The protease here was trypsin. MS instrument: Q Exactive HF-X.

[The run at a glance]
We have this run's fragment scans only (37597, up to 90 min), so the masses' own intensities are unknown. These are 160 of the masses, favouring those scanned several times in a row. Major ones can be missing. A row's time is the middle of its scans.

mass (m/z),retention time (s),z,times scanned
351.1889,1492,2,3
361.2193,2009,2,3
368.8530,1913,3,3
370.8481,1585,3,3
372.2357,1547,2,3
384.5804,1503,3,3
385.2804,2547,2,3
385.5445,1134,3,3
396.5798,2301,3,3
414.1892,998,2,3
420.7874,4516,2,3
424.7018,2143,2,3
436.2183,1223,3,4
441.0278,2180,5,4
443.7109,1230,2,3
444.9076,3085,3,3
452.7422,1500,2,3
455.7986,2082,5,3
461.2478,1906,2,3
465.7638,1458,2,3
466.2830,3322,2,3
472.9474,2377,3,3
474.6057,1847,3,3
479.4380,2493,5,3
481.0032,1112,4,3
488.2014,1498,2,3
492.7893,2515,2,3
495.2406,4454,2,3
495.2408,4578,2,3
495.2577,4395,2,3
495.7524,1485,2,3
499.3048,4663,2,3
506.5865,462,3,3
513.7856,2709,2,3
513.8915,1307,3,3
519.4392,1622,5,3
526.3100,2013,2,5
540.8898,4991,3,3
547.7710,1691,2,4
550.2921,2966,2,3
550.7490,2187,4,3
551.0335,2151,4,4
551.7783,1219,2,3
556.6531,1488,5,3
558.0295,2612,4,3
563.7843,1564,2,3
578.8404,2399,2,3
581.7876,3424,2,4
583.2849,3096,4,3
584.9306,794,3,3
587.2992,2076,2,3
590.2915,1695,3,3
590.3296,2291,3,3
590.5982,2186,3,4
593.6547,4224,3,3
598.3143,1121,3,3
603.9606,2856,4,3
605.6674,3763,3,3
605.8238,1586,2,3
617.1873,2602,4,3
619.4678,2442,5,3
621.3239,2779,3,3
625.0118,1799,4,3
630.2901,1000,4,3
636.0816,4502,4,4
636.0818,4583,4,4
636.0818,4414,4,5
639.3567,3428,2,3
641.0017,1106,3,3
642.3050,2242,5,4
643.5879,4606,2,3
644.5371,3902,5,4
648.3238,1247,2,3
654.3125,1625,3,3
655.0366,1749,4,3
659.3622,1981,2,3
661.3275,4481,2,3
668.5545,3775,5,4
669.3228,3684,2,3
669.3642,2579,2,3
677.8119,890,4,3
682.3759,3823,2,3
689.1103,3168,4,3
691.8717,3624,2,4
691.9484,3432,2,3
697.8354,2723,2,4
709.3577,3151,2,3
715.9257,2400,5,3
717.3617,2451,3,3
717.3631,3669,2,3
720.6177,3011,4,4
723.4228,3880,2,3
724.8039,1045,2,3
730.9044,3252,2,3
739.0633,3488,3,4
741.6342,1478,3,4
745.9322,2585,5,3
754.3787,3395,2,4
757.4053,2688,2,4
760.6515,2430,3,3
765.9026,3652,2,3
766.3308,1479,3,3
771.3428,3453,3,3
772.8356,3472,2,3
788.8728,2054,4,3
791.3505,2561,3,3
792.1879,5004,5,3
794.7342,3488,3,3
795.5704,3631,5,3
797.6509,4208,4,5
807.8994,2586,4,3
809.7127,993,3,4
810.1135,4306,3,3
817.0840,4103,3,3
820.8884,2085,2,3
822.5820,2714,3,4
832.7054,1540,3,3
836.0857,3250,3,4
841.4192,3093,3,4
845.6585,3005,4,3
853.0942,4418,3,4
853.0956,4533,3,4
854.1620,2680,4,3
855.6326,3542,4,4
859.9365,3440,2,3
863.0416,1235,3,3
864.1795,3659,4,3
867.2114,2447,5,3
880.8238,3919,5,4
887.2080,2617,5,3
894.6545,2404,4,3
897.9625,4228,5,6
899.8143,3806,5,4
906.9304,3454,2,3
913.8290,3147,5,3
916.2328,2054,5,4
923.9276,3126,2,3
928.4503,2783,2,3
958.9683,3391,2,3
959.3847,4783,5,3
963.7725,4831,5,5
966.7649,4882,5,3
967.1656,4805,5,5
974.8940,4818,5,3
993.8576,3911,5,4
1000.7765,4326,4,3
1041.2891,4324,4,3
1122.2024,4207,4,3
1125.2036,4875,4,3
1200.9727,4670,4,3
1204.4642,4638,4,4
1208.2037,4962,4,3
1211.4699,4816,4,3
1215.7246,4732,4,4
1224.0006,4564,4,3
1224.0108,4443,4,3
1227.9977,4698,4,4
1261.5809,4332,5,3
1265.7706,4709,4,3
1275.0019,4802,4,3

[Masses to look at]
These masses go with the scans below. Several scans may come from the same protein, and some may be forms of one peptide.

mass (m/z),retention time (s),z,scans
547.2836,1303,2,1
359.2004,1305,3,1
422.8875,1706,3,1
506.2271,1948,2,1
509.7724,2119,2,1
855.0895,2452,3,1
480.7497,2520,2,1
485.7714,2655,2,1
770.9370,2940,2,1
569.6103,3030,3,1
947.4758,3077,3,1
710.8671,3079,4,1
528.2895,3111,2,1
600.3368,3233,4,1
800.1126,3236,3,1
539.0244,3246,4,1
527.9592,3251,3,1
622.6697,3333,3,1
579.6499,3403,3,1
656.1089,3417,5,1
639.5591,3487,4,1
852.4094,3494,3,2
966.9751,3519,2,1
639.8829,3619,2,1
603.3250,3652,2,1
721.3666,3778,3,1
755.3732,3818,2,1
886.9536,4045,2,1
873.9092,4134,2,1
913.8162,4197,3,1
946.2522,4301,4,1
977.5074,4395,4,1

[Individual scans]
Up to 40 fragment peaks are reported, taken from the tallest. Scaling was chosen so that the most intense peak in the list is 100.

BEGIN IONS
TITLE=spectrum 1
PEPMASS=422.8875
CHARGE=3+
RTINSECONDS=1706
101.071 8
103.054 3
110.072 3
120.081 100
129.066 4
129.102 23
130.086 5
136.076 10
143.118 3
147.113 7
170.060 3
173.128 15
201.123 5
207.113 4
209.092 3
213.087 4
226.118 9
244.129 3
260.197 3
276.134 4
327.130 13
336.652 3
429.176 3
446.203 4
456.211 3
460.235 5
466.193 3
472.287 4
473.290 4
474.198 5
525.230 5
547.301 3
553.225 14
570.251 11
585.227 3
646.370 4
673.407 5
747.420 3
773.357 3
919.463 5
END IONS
Fragment ions: imm(F) = 120.08, y1-H2O = 129.10, internal SI-CO = 173.13, imm(Y) = 136.08, imm(Q) = 101.07, y1 = 147.11, internal SI = 201.12, y7 = 919.46, y7²⁺ = 460.24, y1-NH3 = 130.09, a2 = 207.11, y2 = 260.20, imm(H) = 110.07
Best match: FSISSH[Carbamidomethyl]YQLK
Match probability: 0.35

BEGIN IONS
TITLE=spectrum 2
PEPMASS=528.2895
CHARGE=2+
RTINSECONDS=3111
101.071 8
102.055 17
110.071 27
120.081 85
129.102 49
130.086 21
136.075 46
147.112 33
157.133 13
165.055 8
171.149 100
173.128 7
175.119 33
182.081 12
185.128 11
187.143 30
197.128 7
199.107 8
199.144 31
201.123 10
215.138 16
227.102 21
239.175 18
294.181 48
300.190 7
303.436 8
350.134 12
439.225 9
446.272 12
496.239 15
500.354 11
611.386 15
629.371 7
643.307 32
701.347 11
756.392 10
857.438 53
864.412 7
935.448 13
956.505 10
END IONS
Fragment ions: a2 = 171.15, imm(F) = 120.08, y7 = 857.44, y1-H2O = 129.10, y2 = 294.18, y1 = 147.11, y5 = 643.31, b2 = 199.14, internal TL-CO = 187.14, y1-NH3 = 130.09, internal TL = 215.14, y4 = 496.24, internal FSD = 350.13, internal VT = 201.12, y6 = 756.39, y8 = 956.51, b3 = 300.19, internal VT-CO = 173.13, internal TL-H2O = 197.13, b6-H2O = 629.37
Best match: VVTLFSDFK
Match probability: 0.99

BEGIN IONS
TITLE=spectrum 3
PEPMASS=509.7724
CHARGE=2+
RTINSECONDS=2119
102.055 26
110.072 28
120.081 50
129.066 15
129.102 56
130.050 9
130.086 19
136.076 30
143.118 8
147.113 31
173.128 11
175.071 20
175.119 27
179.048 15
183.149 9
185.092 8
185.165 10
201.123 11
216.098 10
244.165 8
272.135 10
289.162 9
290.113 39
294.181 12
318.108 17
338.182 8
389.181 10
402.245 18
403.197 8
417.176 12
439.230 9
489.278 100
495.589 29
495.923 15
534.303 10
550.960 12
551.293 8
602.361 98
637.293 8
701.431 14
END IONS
Fragment ions: y4 = 489.28, y5 = 602.36, a3 = 290.11, imm(Y) = 136.08, y1 = 175.12, y3 = 402.25, b3 = 318.11, y6 = 701.43, b4 = 417.18, internal LS = 201.12, internal LS-CO = 173.13, y2-NH3 = 272.14, a4 = 389.18, y2 = 289.16
Best match: D[Dehydrated]GYVLSLNR
Match probability: 0.85

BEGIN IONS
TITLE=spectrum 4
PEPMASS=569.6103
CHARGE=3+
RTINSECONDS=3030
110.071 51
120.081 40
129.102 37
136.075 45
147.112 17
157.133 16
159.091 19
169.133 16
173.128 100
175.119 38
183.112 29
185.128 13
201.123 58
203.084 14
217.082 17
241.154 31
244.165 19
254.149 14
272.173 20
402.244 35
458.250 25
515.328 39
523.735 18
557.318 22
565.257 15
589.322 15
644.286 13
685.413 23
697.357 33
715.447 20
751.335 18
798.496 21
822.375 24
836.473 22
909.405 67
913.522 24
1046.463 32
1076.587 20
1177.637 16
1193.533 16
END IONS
Fragment ions: a2 = 173.13, y8 = 909.41, b2 = 201.12, imm(H) = 110.07, imm(F) = 120.08, y1 = 175.12, y9 = 1046.46, b2-H2O = 183.11, y7 = 822.38, a3 = 244.17, imm(W) = 159.09, y9²⁺ = 523.74, y6 = 751.34, y10 = 1193.53, internal AI-CO = 157.13, y5 = 565.26, internal AM = 203.08, b3-H2O = 254.15, internal AI = 185.13
Best match: LSAIEFHSAWAMGMR
Match probability: 0.99

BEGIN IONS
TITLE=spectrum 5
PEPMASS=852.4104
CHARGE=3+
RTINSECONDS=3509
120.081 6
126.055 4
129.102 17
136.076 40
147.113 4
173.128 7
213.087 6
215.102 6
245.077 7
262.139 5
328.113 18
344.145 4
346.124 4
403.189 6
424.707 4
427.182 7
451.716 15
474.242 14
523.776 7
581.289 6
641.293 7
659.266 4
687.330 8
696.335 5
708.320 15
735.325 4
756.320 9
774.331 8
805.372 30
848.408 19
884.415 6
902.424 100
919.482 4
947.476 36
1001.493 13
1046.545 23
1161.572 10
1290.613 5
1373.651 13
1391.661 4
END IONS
Fragment ions: y8 = 902.42, imm(Y) = 136.08, b8 = 947.48, y7 = 805.37, b9 = 1046.55, b7 = 848.41, internal DET-H2O = 328.11, y1-H2O = 129.10, y8²⁺ = 451.72, y6 = 708.32, b8²⁺ = 474.24, b12-H2O = 1373.65, y9 = 1001.49, b10 = 1161.57, b12-H2O²⁺ = 687.33, internal DE = 245.08, internal PPPFSD = 641.29, b9²⁺ = 523.78, b10²⁺ = 581.29, y7²⁺ = 403.19, y8-H2O = 884.42, internal VD = 215.10, imm(F) = 120.08, y2 = 262.14, b11 = 1290.61, b12²⁺ = 696.34, b7²⁺ = 424.71, b12 = 1391.66, internal VDE = 344.15, internal DET = 346.12, y1 = 147.11, internal PPFSDD = 659.27, a8 = 919.48, b6 = 735.33
Best match: RPC[Carbamidomethyl]FSSLVVDETYVPPPFSDDK
Match probability: 0.99

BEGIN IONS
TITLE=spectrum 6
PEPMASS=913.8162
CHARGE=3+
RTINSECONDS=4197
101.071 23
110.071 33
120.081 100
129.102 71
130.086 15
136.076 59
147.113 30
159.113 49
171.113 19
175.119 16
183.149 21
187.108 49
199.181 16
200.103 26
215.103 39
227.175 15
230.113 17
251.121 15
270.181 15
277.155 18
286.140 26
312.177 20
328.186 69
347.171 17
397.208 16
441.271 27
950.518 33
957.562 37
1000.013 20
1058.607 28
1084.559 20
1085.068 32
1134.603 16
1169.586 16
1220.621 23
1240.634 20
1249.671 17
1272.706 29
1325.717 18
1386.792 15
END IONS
Fragment ions: imm(F) = 120.08, y1-H2O = 129.10, imm(H) = 110.07, y8 = 950.52, y1 = 147.11, imm(Q) = 101.07, y11 = 1249.67, internal PADL = 397.21, y1-NH3 = 130.09, a2 = 251.12
Best match: MFQNFPADLLLSLAVEPLTAHFHK
Match probability: 0.60

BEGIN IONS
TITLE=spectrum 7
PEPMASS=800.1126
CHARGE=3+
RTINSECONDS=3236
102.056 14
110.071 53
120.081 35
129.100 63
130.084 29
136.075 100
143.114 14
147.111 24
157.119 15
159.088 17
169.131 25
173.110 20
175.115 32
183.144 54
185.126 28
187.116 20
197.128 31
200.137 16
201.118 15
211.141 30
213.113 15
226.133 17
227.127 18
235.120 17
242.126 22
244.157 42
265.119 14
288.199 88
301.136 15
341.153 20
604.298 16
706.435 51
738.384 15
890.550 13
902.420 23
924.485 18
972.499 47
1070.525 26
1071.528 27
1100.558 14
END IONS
Fragment ions: imm(Y) = 136.08, y2 = 288.20, imm(H) = 110.07, y8 = 972.50, b2 = 197.13, a2 = 169.13, y6 = 738.38, y9 = 1100.56
Best match: VPLSANTYLLLIQPHHTPDLR
Match probability: 0.90

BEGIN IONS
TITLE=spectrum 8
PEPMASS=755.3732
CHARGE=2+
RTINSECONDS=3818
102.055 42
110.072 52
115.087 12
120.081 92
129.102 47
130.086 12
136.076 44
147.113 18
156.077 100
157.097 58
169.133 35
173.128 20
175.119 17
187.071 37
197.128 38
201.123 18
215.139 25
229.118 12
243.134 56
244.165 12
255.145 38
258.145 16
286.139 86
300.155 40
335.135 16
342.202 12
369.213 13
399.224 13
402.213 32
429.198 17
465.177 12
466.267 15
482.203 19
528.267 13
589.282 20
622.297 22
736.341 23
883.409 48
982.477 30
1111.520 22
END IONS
Fragment ions: y1 = 156.08, imm(F) = 120.08, b3 = 286.14, b2 = 157.10, internal EL = 243.13, imm(H) = 110.07, y7 = 883.41, a2 = 129.10, imm(Y) = 136.08, imm(E) = 102.06, internal GEL = 300.16, y2 = 255.15, internal GE = 187.07, y3 = 402.21, y8 = 982.48, internal EL-CO = 215.14, y6 = 736.34, y9 = 1111.52, y5 = 622.30, internal FNGY = 482.20, internal EV-CO = 201.12, internal GELE = 429.20, a3 = 258.15, internal NGY = 335.14, b5 = 528.27, b4 = 399.22, internal LEV = 342.20, internal EV = 229.12
Best match: VGELEVFNGYFVH
Match probability: 0.99

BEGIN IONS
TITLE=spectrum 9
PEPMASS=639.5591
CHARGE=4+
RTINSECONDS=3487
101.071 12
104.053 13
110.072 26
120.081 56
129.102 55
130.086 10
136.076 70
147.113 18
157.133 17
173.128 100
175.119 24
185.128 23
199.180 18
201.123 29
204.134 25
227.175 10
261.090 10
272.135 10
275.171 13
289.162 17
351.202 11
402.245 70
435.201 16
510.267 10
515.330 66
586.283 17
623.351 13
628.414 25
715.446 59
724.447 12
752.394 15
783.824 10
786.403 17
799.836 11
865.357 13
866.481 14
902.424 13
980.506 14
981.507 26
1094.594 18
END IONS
Fragment ions: imm(Y) = 136.08, imm(F) = 120.08, y1-H2O = 129.10, y1 = 147.11, y8 = 902.42, y1-NH3 = 130.09
Best match: RPC[Carbamidomethyl]FSSLVVDETYVPPPFSDDK
Match probability: 0.60
Likely interfering peptide: LALDIEIATYR (2+, m/z 639.36): y1 = 175.12, b2 = 185.13, y4 = 510.27, y5 = 623.35, y6 = 752.39, y8 = 980.51

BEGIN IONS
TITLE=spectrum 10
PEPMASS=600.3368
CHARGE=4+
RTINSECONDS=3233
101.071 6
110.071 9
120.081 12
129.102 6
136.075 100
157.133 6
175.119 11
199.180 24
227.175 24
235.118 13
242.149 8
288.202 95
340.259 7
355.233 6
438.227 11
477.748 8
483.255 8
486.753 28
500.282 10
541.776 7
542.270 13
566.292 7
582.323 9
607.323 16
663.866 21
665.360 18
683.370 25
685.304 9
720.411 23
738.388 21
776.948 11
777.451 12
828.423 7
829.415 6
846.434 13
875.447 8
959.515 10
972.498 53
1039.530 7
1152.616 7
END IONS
The same neutral mass as scan 7, at another charge and at about the same time. The peaks in common include scan 7's y2, y6 and y8.
Fragment ions: imm(Y) = 136.08, y2 = 288.20, y8 = 972.50, y8²⁺ = 486.75, b7 = 683.37, internal LL = 227.18, internal LL-CO = 199.18, y12²⁺ = 720.41, y6 = 738.39, y11²⁺ = 663.87, b7-H2O = 665.36, y10²⁺ = 607.32, internal PH = 235.12, b8 = 846.43, y9-NH3²⁺ = 542.27, y13²⁺ M+1 = 777.45, y13²⁺ = 776.95, y7²⁺ = 438.23, y1 = 175.12, y4 = 500.28, b9 = 959.52, b6 = 582.32, internal PHHTPD = 685.30, imm(H) = 110.07, y8-H2O²⁺ = 477.75, y7 = 875.45, internal IQ = 242.15, y4-NH3 = 483.26, internal LLL = 340.26, y9-H2O²⁺ = 541.78, b8-H2O = 828.42, b8-NH3 = 829.42, imm(Q) = 101.07, internal LIQ = 355.23
Best match: VPLSANTYLLLIQPHHTPDLR
Match probability: 0.98

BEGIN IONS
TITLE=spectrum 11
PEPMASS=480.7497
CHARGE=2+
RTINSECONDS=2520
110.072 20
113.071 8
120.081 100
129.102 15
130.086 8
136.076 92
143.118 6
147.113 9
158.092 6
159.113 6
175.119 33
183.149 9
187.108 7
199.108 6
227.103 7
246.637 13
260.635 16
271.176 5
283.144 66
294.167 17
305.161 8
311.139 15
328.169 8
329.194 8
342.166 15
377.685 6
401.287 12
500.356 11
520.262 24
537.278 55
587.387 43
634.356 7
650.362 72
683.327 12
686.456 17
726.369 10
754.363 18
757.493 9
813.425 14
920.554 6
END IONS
Fragment ions: imm(F) = 120.08, imm(Y) = 136.08, y6 = 650.36, a2 = 283.14, y5 = 537.28, y1 = 175.12, b2 = 311.14, y7 = 813.43, y2-NH3 = 305.16, y1-NH3 = 158.09
Best match: FYIGSAFR
Match probability: 0.98

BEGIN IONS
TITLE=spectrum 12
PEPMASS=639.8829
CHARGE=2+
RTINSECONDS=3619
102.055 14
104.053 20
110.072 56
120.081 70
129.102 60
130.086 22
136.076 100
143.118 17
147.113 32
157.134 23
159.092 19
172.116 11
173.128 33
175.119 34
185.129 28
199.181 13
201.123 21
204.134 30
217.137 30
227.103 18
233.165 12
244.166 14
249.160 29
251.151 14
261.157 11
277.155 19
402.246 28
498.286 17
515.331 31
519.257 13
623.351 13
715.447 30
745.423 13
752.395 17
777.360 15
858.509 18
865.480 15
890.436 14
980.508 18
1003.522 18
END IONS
Fragment ions: y1-H2O = 129.10, imm(H) = 110.07, y1 = 147.11, y2 = 204.13, y1-NH3 = 130.09, imm(W) = 159.09, y7 = 858.51, y8²⁺ = 498.29, a2 = 143.12, imm(E) = 102.06, y6 = 745.42, y4 = 519.26
Best match: GLLHLLLWEGK
Match probability: 0.99

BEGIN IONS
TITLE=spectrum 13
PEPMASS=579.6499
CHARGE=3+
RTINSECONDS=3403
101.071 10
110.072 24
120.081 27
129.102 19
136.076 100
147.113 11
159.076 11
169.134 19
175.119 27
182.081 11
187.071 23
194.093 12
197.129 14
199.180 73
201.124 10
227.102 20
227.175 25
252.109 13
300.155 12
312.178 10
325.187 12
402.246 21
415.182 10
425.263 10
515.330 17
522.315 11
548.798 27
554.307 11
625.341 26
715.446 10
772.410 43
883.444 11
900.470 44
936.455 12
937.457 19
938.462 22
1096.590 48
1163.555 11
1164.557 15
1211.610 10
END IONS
Fragment ions: a2 = 199.18, y9 = 1096.59, y7 = 900.47, y6 = 772.41, imm(F) = 120.08, y1 = 175.12, y9²⁺ = 548.80, y5 = 625.34, b2 = 227.18, imm(H) = 110.07, internal GE = 187.07, internal PV-CO = 169.13, internal PV = 197.13, internal PVQ = 325.19, internal LGE = 300.16, y4 = 554.31, y7-NH3 = 883.44, internal GE-CO = 159.08, y10 = 1211.61, y2 = 312.18, y3 = 425.26, imm(Q) = 101.07, internal GELD = 415.18
Best match: LLGELDPVQFAELHR
Match probability: 0.99

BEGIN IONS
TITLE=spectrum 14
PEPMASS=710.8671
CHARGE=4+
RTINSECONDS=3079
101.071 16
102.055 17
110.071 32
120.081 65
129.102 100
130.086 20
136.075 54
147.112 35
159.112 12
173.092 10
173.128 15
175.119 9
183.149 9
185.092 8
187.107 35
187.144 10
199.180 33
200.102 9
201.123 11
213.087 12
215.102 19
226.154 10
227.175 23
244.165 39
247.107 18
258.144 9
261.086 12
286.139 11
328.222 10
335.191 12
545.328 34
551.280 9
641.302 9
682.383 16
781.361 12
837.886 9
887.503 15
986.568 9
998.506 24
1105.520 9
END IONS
Fragment ions: y1-H2O = 129.10, imm(Y) = 136.08, y1 = 147.11, y5 = 545.33, a2 = 199.18, imm(H) = 110.07, y9 = 998.51, b2 = 227.18, y1-NH3 = 130.09, imm(E) = 102.06, imm(Q) = 101.07, y3 = 335.19, b3 = 328.22, y14-NH3²⁺ = 837.89, internal PAEGPV = 551.28
Best match: LITPAEGPVVTAQYEC[Carbamidomethyl]LGC[Carbamidomethyl]VHPISTK
Match probability: 0.90

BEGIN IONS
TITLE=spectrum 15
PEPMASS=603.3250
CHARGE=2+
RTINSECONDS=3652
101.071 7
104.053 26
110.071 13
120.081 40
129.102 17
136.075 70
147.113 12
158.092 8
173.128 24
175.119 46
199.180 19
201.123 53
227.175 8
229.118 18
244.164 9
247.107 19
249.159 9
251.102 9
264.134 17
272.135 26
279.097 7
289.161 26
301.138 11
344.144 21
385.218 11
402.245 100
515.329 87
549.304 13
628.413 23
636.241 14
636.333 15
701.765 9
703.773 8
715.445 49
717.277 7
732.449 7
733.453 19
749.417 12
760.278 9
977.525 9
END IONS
Fragment ions: a2 = 201.12, imm(F) = 120.08, b3 = 344.14, b2 = 229.12, y1-H2O = 129.10, y6 = 636.33, y5 = 549.30, y7 = 749.42, y1 = 147.11, y9 = 977.53
Best match: DLDLLSPSAFK
Match probability: 0.99

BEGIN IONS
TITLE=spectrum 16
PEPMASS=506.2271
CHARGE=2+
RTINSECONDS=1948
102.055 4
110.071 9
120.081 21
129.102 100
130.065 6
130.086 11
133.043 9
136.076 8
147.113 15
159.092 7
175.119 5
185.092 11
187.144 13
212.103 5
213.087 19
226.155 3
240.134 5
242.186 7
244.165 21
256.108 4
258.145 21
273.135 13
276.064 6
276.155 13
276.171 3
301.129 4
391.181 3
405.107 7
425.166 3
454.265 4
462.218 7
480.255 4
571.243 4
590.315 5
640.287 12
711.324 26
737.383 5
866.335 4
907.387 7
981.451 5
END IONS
Fragment ions: y6 = 711.32, imm(F) = 120.08, a2 = 273.14, y5 = 640.29, imm(C(cam)) = 133.04, imm(W) = 159.09, y1 = 175.12, y4 = 480.26, b2 = 301.13
Best match: NWAC[Carbamidomethyl]FTGR
Match probability: 0.98

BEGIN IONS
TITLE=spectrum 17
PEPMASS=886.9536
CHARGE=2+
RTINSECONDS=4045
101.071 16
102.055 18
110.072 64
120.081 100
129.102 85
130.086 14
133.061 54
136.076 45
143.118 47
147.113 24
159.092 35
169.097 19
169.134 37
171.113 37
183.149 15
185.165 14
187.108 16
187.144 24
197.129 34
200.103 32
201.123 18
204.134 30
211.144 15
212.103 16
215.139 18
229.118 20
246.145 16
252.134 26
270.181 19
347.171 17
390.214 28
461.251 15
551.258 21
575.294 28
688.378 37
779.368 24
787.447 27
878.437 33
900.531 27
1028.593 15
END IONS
Fragment ions: y1-H2O = 129.10, a2 = 143.12, b2 = 171.11, y6 = 688.38, imm(W) = 159.09, p-NH3²⁺ = 878.44, y2 = 204.13, y3 = 390.21, y5 = 575.29, y8 = 900.53, y7 = 787.45, y1 = 147.11, imm(E) = 102.06, y2-NH3 = 187.11, imm(Q) = 101.07, y4 = 461.25, y9 = 1028.59, y1-NH3 = 130.09
Best match: GLSDGEWQLVLNAWGK
Match probability: 0.99

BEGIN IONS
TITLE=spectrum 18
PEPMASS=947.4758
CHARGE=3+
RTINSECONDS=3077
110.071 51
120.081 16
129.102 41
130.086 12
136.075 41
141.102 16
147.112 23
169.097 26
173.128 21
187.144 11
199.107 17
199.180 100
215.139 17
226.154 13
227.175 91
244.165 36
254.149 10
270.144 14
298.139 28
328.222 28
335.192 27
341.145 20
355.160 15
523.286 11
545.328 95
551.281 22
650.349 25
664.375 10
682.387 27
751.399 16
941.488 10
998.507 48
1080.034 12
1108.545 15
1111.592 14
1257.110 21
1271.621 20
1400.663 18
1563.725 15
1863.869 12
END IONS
The same neutral mass as scan 14, in a different charge state and at about the same time. Shared peaks include that scan's b2, b3, y1, y3, y5 and y9.
Fragment ions: a2 = 199.18, y5 = 545.33, b2 = 227.18, imm(H) = 110.07, y9 = 998.51, imm(Y) = 136.08, y1-H2O = 129.10, b3 = 328.22, internal PAE = 298.14, y3 = 335.19, internal PA = 169.10, y1 = 147.11, internal PAEGPV = 551.28, y23²⁺ = 1257.11, y11 = 1271.62, y12 = 1400.66, internal TP = 199.11, internal IT = 215.14, internal PA-CO = 141.10, y13 = 1563.73, y20²⁺ = 1108.55, internal PAEG = 355.16, y10 = 1111.59, internal TPA = 270.14, y16 = 1863.87, y1-NH3 = 130.09, y19²⁺ = 1080.03, internal IT-CO = 187.14, y8 = 941.49, internal GPV = 254.15
Best match: LITPAEGPVVTAQYEC[Carbamidomethyl]LGC[Carbamidomethyl]VHPISTK
Match probability: 0.99

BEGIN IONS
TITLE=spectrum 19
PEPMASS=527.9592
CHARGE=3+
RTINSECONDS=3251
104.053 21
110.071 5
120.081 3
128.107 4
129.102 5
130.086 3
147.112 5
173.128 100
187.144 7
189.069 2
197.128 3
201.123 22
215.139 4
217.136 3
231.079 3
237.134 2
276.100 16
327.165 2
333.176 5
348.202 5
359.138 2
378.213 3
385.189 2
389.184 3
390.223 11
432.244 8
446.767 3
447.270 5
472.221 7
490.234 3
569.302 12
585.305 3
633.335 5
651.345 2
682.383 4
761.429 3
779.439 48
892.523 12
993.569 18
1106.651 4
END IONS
Fragment ions: a2 = 173.13, y7 = 779.44, b2 = 201.12, imm(M) = 104.05, y9 = 993.57, internal SGM = 276.10, y8 = 892.52, y5 = 569.30, y7²⁺ = 390.22, y4 = 432.24, internal LT-CO = 187.14, internal PLHV = 447.27, internal PLH = 348.20, y1 = 147.11, y3 = 333.18, imm(H) = 110.07, internal PLHVGE = 633.34, y1-H2O = 129.10, y10 = 1106.65, y6 = 682.38, internal LT = 215.14, y7-H2O = 761.43, y8²⁺ = 446.77, y1-NH3 = 130.09, internal LT-H2O = 197.13, internal LSGM = 389.18, internal GM = 189.07, b4-H2O = 327.17, internal HV = 237.13
Best match: SLSGMLTLPLHVGEK
Match probability: 0.99

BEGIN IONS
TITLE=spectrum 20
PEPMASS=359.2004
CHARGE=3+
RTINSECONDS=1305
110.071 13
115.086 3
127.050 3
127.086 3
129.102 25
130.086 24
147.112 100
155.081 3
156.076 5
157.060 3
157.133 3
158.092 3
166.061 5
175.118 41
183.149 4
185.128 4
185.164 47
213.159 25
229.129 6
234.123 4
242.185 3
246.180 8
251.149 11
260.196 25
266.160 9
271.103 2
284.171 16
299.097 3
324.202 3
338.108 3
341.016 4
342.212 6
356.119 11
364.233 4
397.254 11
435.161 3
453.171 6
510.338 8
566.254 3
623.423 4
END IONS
Fragment ions: y1 = 147.11, y1-H2O = 129.10, y1-NH3 = 130.09, y2 = 284.17, imm(H) = 110.07, internal IH = 251.15, y3 = 397.25, b5 = 356.12, y2-H2O = 266.16, y4 = 510.34, b6 = 453.17, internal IIH = 364.23, y5 = 623.42, internal GP-CO = 127.09, b7 = 566.25, b5-H2O = 338.11, b4 = 299.10, internal GP = 155.08, b6-H2O = 435.16, a2 = 127.05, a4 = 271.10
Best match: GD[Dehydrated]SGGPLIIHK
Match probability: 0.55
Other candidates: GDS[Dehydrated]GGPLIIHK [0.30]

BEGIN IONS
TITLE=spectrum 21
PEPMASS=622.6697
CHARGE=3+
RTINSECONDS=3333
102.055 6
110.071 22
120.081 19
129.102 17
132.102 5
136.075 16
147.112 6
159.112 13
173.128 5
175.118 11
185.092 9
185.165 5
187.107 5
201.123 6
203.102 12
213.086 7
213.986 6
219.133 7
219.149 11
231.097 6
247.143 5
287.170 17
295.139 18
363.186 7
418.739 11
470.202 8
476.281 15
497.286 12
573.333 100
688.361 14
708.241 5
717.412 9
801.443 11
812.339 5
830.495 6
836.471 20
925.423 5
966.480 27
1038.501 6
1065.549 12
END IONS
Fragment ions: y5 = 573.33, b8 = 966.48, imm(H) = 110.07, imm(F) = 120.08, y5²⁺ = 287.17, y4 = 476.28, y6 = 688.36, b4 = 497.29, b9 = 1065.55, y1 = 175.12, y7 = 801.44, a2 = 219.15, internal PS = 185.09, internal PGWE = 470.20, internal DP = 213.09, imm(E) = 102.06, internal SI = 201.12, internal SI-CO = 173.13, b2 = 247.14
Best match: VFIHPGWEVLDPSITR
Match probability: 0.99

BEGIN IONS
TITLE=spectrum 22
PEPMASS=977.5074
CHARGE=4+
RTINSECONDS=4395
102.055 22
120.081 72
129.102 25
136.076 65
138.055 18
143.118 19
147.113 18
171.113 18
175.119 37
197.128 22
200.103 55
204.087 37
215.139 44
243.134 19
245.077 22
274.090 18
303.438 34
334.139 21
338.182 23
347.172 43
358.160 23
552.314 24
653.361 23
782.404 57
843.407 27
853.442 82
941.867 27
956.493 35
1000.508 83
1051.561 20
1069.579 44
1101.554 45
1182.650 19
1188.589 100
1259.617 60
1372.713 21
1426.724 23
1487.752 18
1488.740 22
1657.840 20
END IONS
Fragment ions: y10 = 1188.59, y8 = 1000.51, y7 = 853.44, imm(F) = 120.08, imm(Y) = 136.08, y11 = 1259.62, y6 = 782.40, y9 = 1101.55, b10 = 1069.58, a2 = 215.14, y1 = 175.12, b9 = 956.49, b8 = 843.41, y4 = 552.31, y5 = 653.36, y2 = 338.18, internal LDE = 358.16, b13 = 1426.72, a1 = 102.06, internal DE = 245.08, y12 = 1372.71, y15 = 1657.84, b10-H2O = 1051.56, b2 = 243.13, internal GL-CO = 143.12, b11 = 1182.65, internal GL = 171.11
Best match: ELAETGLELLLDEIYDTIFAGLDLASTFAETTLYR
Match probability: 0.90

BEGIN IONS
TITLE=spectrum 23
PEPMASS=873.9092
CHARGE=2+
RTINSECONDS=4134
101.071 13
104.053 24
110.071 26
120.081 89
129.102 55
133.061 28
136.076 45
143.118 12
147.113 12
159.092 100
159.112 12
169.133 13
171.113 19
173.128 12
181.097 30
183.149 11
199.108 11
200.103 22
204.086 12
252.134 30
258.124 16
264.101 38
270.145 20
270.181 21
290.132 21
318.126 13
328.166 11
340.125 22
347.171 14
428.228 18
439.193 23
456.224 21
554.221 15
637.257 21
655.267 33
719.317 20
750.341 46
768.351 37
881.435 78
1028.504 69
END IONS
Fragment ions: imm(W) = 159.09, imm(F) = 120.08, b8 = 881.44, b9 = 1028.50, b7-H2O = 750.34, y2 = 264.10, b7 = 768.35, b6 = 655.27, internal PTA-H2O = 252.13, internal PT-H2O = 181.10, y1 = 133.06, imm(H) = 110.07, imm(M) = 104.05, b4 = 439.19, b3 = 340.13, internal WM-CO = 290.13, b6-H2O = 637.26, internal PTAW = 456.22, internal PTA = 270.15, y6 = 719.32, internal PT-CO = 171.11, internal AW = 258.12, b5 = 554.22, internal WM = 318.13, internal PT = 199.11
Best match: DSHVDTILFPTAWMN
Match probability: 0.99

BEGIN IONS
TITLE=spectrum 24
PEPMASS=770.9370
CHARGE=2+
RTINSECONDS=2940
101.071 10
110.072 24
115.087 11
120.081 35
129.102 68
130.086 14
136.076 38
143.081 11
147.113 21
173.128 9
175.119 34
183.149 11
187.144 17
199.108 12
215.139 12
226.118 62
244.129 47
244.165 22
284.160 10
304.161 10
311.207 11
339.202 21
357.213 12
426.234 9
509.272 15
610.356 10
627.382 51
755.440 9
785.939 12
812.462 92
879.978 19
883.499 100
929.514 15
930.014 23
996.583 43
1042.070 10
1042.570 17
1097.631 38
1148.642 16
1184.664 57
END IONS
Fragment ions: y8 = 883.50, y7 = 812.46, b3-H2O = 226.12, y11 = 1184.66, y5 = 627.38, b3 = 244.13, y9 = 996.58, y10 = 1097.63, y1 = 175.12, b4-H2O = 339.20, internal TL-CO = 187.14, b4 = 357.21, internal TL = 215.14, b2 = 143.08, a2 = 115.09, y5-NH3 = 610.36, imm(Q) = 101.07, y2 = 304.16, y6 = 755.44, b5-H2O = 426.23
Best match: AATLSTLAGQPLLER
Match probability: 0.99

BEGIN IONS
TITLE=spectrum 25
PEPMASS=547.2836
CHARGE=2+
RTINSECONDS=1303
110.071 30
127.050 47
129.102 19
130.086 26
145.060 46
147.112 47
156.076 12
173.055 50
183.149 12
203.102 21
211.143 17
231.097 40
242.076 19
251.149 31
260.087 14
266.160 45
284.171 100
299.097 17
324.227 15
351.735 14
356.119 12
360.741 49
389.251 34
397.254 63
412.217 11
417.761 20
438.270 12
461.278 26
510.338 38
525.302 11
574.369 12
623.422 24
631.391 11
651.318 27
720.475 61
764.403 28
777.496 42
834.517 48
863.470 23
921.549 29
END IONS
Fragment ions: b2 = 231.10, y6 = 764.40, y5 = 651.32, y7 = 863.47, a2 = 203.10
Best match: TEVLYNAQR
Match probability: 0.60

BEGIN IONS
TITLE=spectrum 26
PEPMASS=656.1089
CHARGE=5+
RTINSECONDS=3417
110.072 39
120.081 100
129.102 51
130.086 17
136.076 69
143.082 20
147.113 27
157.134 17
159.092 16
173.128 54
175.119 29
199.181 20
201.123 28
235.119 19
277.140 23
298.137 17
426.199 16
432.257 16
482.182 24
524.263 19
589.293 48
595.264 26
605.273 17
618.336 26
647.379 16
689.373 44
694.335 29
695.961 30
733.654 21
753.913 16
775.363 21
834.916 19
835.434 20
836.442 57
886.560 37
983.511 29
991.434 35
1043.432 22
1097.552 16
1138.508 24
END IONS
Fragment ions: imm(F) = 120.08, imm(Y) = 136.08, internal LS-CO = 173.13, imm(H) = 110.07, y7 = 991.43, y17³⁺ = 695.96, y1 = 175.12, b6 = 694.34, internal LS = 201.12, b5 = 595.26, b4 = 482.18, y8 = 1138.51, y17²⁺ = 1043.43, y18³⁺ = 733.65, y5 = 775.36, y3 = 524.26, internal PH = 235.12, b5²⁺ = 298.14, y9²⁺ = 605.27, imm(W) = 159.09
Best match: C[Carbamidomethyl]SPHLVLSALLSDN[Deamidated]HSATYAFSENHYWR
Match probability: 0.75

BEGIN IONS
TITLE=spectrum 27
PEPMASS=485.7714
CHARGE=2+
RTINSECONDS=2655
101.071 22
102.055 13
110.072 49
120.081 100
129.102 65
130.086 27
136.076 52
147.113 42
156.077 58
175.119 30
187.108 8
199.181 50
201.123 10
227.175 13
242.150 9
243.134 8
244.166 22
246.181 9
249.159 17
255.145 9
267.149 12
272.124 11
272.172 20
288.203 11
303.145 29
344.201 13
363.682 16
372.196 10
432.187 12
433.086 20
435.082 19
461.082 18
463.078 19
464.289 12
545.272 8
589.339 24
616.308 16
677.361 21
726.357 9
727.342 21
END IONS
Fragment ions: imm(F) = 120.08, y1 = 156.08, a2 = 199.18, imm(H) = 110.07, y2 = 303.15, imm(Q) = 101.07, y6-NH3 = 727.34, y6-H2O²⁺ = 363.68, y5 = 616.31, b2 = 227.18, imm(E) = 102.06, y3 = 432.19, y6-H2O = 726.36, internal LQ = 242.15, internal LE = 243.13, y4 = 545.27
Best match: ILQALEFH
Match probability: 0.99

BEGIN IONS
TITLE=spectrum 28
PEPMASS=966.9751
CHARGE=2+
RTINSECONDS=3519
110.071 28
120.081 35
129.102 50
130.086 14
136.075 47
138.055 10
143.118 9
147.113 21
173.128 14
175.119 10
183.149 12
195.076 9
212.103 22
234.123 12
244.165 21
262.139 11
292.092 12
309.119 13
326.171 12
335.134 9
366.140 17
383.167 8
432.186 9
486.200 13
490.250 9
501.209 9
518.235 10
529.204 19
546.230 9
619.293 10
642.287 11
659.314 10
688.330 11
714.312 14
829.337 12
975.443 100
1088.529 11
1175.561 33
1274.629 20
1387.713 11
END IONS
Fragment ions: y8 = 975.44, y1-H2O = 129.10, imm(Y) = 136.08, y10 = 1175.56, b2 = 212.10, y1 = 147.11, y11 = 1274.63, b5-NH3 = 529.20, b4-NH3 = 366.14, y1-NH3 = 130.09, internal PMQELD = 714.31, internal PMQE = 486.20, b3-NH3 = 309.12, y12 = 1387.71, y2 = 262.14, y9 = 1088.53, b6-NH3 = 642.29, a5 = 518.24, b6 = 659.31, y5 = 619.29, internal NGY = 335.13, b5 = 546.23, y4 = 490.25, internal PNGY = 432.19, b2-NH3 = 195.08, b4 = 383.17
Best match: NPNGYLVSIPMQELDDK
Match probability: 0.99

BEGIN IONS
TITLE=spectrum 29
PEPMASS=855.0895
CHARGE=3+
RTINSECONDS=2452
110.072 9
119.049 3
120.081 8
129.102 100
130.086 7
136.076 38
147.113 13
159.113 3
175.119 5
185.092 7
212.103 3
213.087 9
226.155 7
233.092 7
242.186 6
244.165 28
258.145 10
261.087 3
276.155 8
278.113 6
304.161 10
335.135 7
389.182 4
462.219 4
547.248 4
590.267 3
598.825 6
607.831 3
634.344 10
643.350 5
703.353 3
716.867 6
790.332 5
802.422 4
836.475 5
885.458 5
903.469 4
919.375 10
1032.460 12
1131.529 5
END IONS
Fragment ions: y9 = 1032.46, y8 = 919.38, b12-H2O²⁺ = 634.34, y2 = 304.16, imm(H) = 110.07, b11-H2O²⁺ = 598.83, b13²⁺ = 716.87, y7 = 790.33, y10 = 1131.53, b8-H2O = 885.46, y1 = 175.12, b12²⁺ = 643.35, b7 = 802.42, b8 = 903.47, y5 = 547.25, b6 = 703.35, b5 = 590.27, b11²⁺ = 607.83
Best match: SLDHHIVTPLTAM[Oxidation]VIENEAGDER
Match probability: 0.99

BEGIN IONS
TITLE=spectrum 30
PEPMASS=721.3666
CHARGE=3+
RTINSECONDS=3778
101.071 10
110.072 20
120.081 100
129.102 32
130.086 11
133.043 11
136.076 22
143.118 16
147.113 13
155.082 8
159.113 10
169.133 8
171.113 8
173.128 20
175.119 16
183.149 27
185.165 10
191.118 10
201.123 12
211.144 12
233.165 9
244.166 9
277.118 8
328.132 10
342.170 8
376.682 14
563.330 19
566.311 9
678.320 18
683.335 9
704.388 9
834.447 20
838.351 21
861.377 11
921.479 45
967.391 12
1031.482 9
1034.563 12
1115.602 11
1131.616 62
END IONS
Fragment ions: imm(F) = 120.08, y10 = 1131.62, y8 = 921.48, internal PL-CO = 183.15, internal SL-CO = 173.13, y7 = 834.45, y4 = 563.33, y1 = 175.12, internal VA-CO = 143.12, internal SL = 201.12, y9 = 1034.56, internal PL = 211.14, imm(C(cam)) = 133.04, b9 = 861.38, imm(Q) = 101.07, b8-H2O = 683.34, y10²⁺ = 566.31, b11 = 1031.48, internal VA = 171.11, b2 = 155.08
Best match: PGSSASLTC[Carbamidomethyl]VAPLSGVDFQLR
Match probability: 0.90

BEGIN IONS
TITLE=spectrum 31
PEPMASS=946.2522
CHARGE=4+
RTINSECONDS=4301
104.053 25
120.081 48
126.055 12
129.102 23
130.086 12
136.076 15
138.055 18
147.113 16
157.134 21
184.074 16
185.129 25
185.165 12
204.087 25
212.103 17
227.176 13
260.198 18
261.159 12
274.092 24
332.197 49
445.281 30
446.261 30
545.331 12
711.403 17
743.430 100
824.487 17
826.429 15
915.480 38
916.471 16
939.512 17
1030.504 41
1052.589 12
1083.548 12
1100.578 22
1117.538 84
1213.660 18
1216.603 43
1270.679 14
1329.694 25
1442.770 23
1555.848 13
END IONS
Fragment ions: y7 = 743.43, y11 = 1117.54, b3 = 332.20, imm(F) = 120.08, y12 = 1216.60, y10 = 1030.50, y9 = 915.48, b4 = 445.28, y4 = 446.26, b2 = 185.13, y13 = 1329.69, imm(M) = 104.05, y14 = 1442.77, y1-H2O = 129.10, b10 = 1100.58, a2 = 157.13, b11 = 1213.66, y2 = 260.20, internal PN = 212.10, y1 = 147.11, b12 = 1270.68, internal IL = 227.18, y15 = 1555.85, b10-NH3 = 1083.55, y1-NH3 = 130.09, internal IF = 261.16, y5 = 545.33
Best match: AIFILNEANNLGMLDPNSVSLIILVSDGDPTVGELK
Match probability: 0.99

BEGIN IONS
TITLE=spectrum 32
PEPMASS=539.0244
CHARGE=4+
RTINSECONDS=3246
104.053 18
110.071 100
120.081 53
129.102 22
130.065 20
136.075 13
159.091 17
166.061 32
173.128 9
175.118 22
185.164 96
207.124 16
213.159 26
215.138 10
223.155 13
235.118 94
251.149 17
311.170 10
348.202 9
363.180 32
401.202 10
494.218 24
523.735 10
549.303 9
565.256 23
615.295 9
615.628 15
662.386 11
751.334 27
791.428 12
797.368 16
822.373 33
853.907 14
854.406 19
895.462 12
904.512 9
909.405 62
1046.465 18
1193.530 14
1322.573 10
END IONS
Against scan 4, the neutral mass is about 446.26 Da heavier. Recurring here: scan 4's y1, y5, y6, y7, y8, y9, y9²⁺ and y10.
Fragment ions: imm(H) = 110.07, a2 = 185.16, internal PH = 235.12, y8 = 909.41, imm(F) = 120.08, y7 = 822.37, y3 = 363.18, y6 = 751.33, b2 = 213.16, y4 = 494.22, y5 = 565.26, y1 = 175.12, y15²⁺ M+1 = 854.41, y9 = 1046.47, imm(M) = 104.05, internal HL = 251.15, imm(W) = 159.09, y14²⁺ = 797.37, internal PH-CO = 207.12, y16³⁺ M+1 = 615.63, y10 = 1193.53, y15²⁺ = 853.91, internal HL-CO = 223.16, y11 = 1322.57, y9²⁺ = 523.74, internal SAIE = 401.20, y16³⁺ = 615.30, internal LPH = 348.20
Best match: VLPHLSAIEFHSAWAMGMR
Match probability: 0.99

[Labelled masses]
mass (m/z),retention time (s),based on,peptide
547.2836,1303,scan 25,TEVLYNAQR (uncertain)
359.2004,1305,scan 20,GD[Dehydrated]SGGPLIIHK (site uncertain)
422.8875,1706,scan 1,FSISSH[Carbamidomethyl]YQLK (only a guess)
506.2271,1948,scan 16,NWAC[Carbamidomethyl]FTGR
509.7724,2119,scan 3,D[Dehydrated]GYVLSLNR
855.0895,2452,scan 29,SLDHHIVTPLTAM[Oxidation]VIENEAGDER
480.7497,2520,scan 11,FYIGSAFR
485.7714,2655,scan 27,ILQALEFH
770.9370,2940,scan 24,AATLSTLAGQPLLER
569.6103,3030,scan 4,LSAIEFHSAWAMGMR
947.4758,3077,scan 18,LITPAEGPVVTAQYEC[Carbamidomethyl]LGC[Carbamidomethyl]VHPISTK
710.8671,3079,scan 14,LITPAEGPVVTAQYEC[Carbamidomethyl]LGC[Carbamidomethyl]VHPISTK
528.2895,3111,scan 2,VVTLFSDFK
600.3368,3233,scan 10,VPLSANTYLLLIQPHHTPDLR
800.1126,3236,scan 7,VPLSANTYLLLIQPHHTPDLR
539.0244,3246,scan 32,VLPHLSAIEFHSAWAMGMR
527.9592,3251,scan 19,SLSGMLTLPLHVGEK
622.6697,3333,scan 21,VFIHPGWEVLDPSITR
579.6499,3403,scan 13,LLGELDPVQFAELHR
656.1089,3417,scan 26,C[Carbamidomethyl]SPHLVLSALLSDN[Deamidated]HSATYAFSENHYWR (uncertain)
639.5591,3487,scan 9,RPC[Carbamidomethyl]FSSLVVDETYVPPPFSDDK (uncertain)
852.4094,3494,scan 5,RPC[Carbamidomethyl]FSSLVVDETYVPPPFSDDK
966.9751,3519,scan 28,NPNGYLVSIPMQELDDK
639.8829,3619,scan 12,GLLHLLLWEGK
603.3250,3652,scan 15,DLDLLSPSAFK
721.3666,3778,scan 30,PGSSASLTC[Carbamidomethyl]VAPLSGVDFQLR
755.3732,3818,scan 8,VGELEVFNGYFVH
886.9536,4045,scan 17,GLSDGEWQLVLNAWGK
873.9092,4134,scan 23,DSHVDTILFPTAWMN
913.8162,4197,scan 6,MFQNFPADLLLSLAVEPLTAHFHK (uncertain)
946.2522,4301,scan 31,AIFILNEANNLGMLDPNSVSLIILVSDGDPTVGELK
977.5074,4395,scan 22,ELAETGLELLLDEIYDTIFAGLDLASTFAETTLYR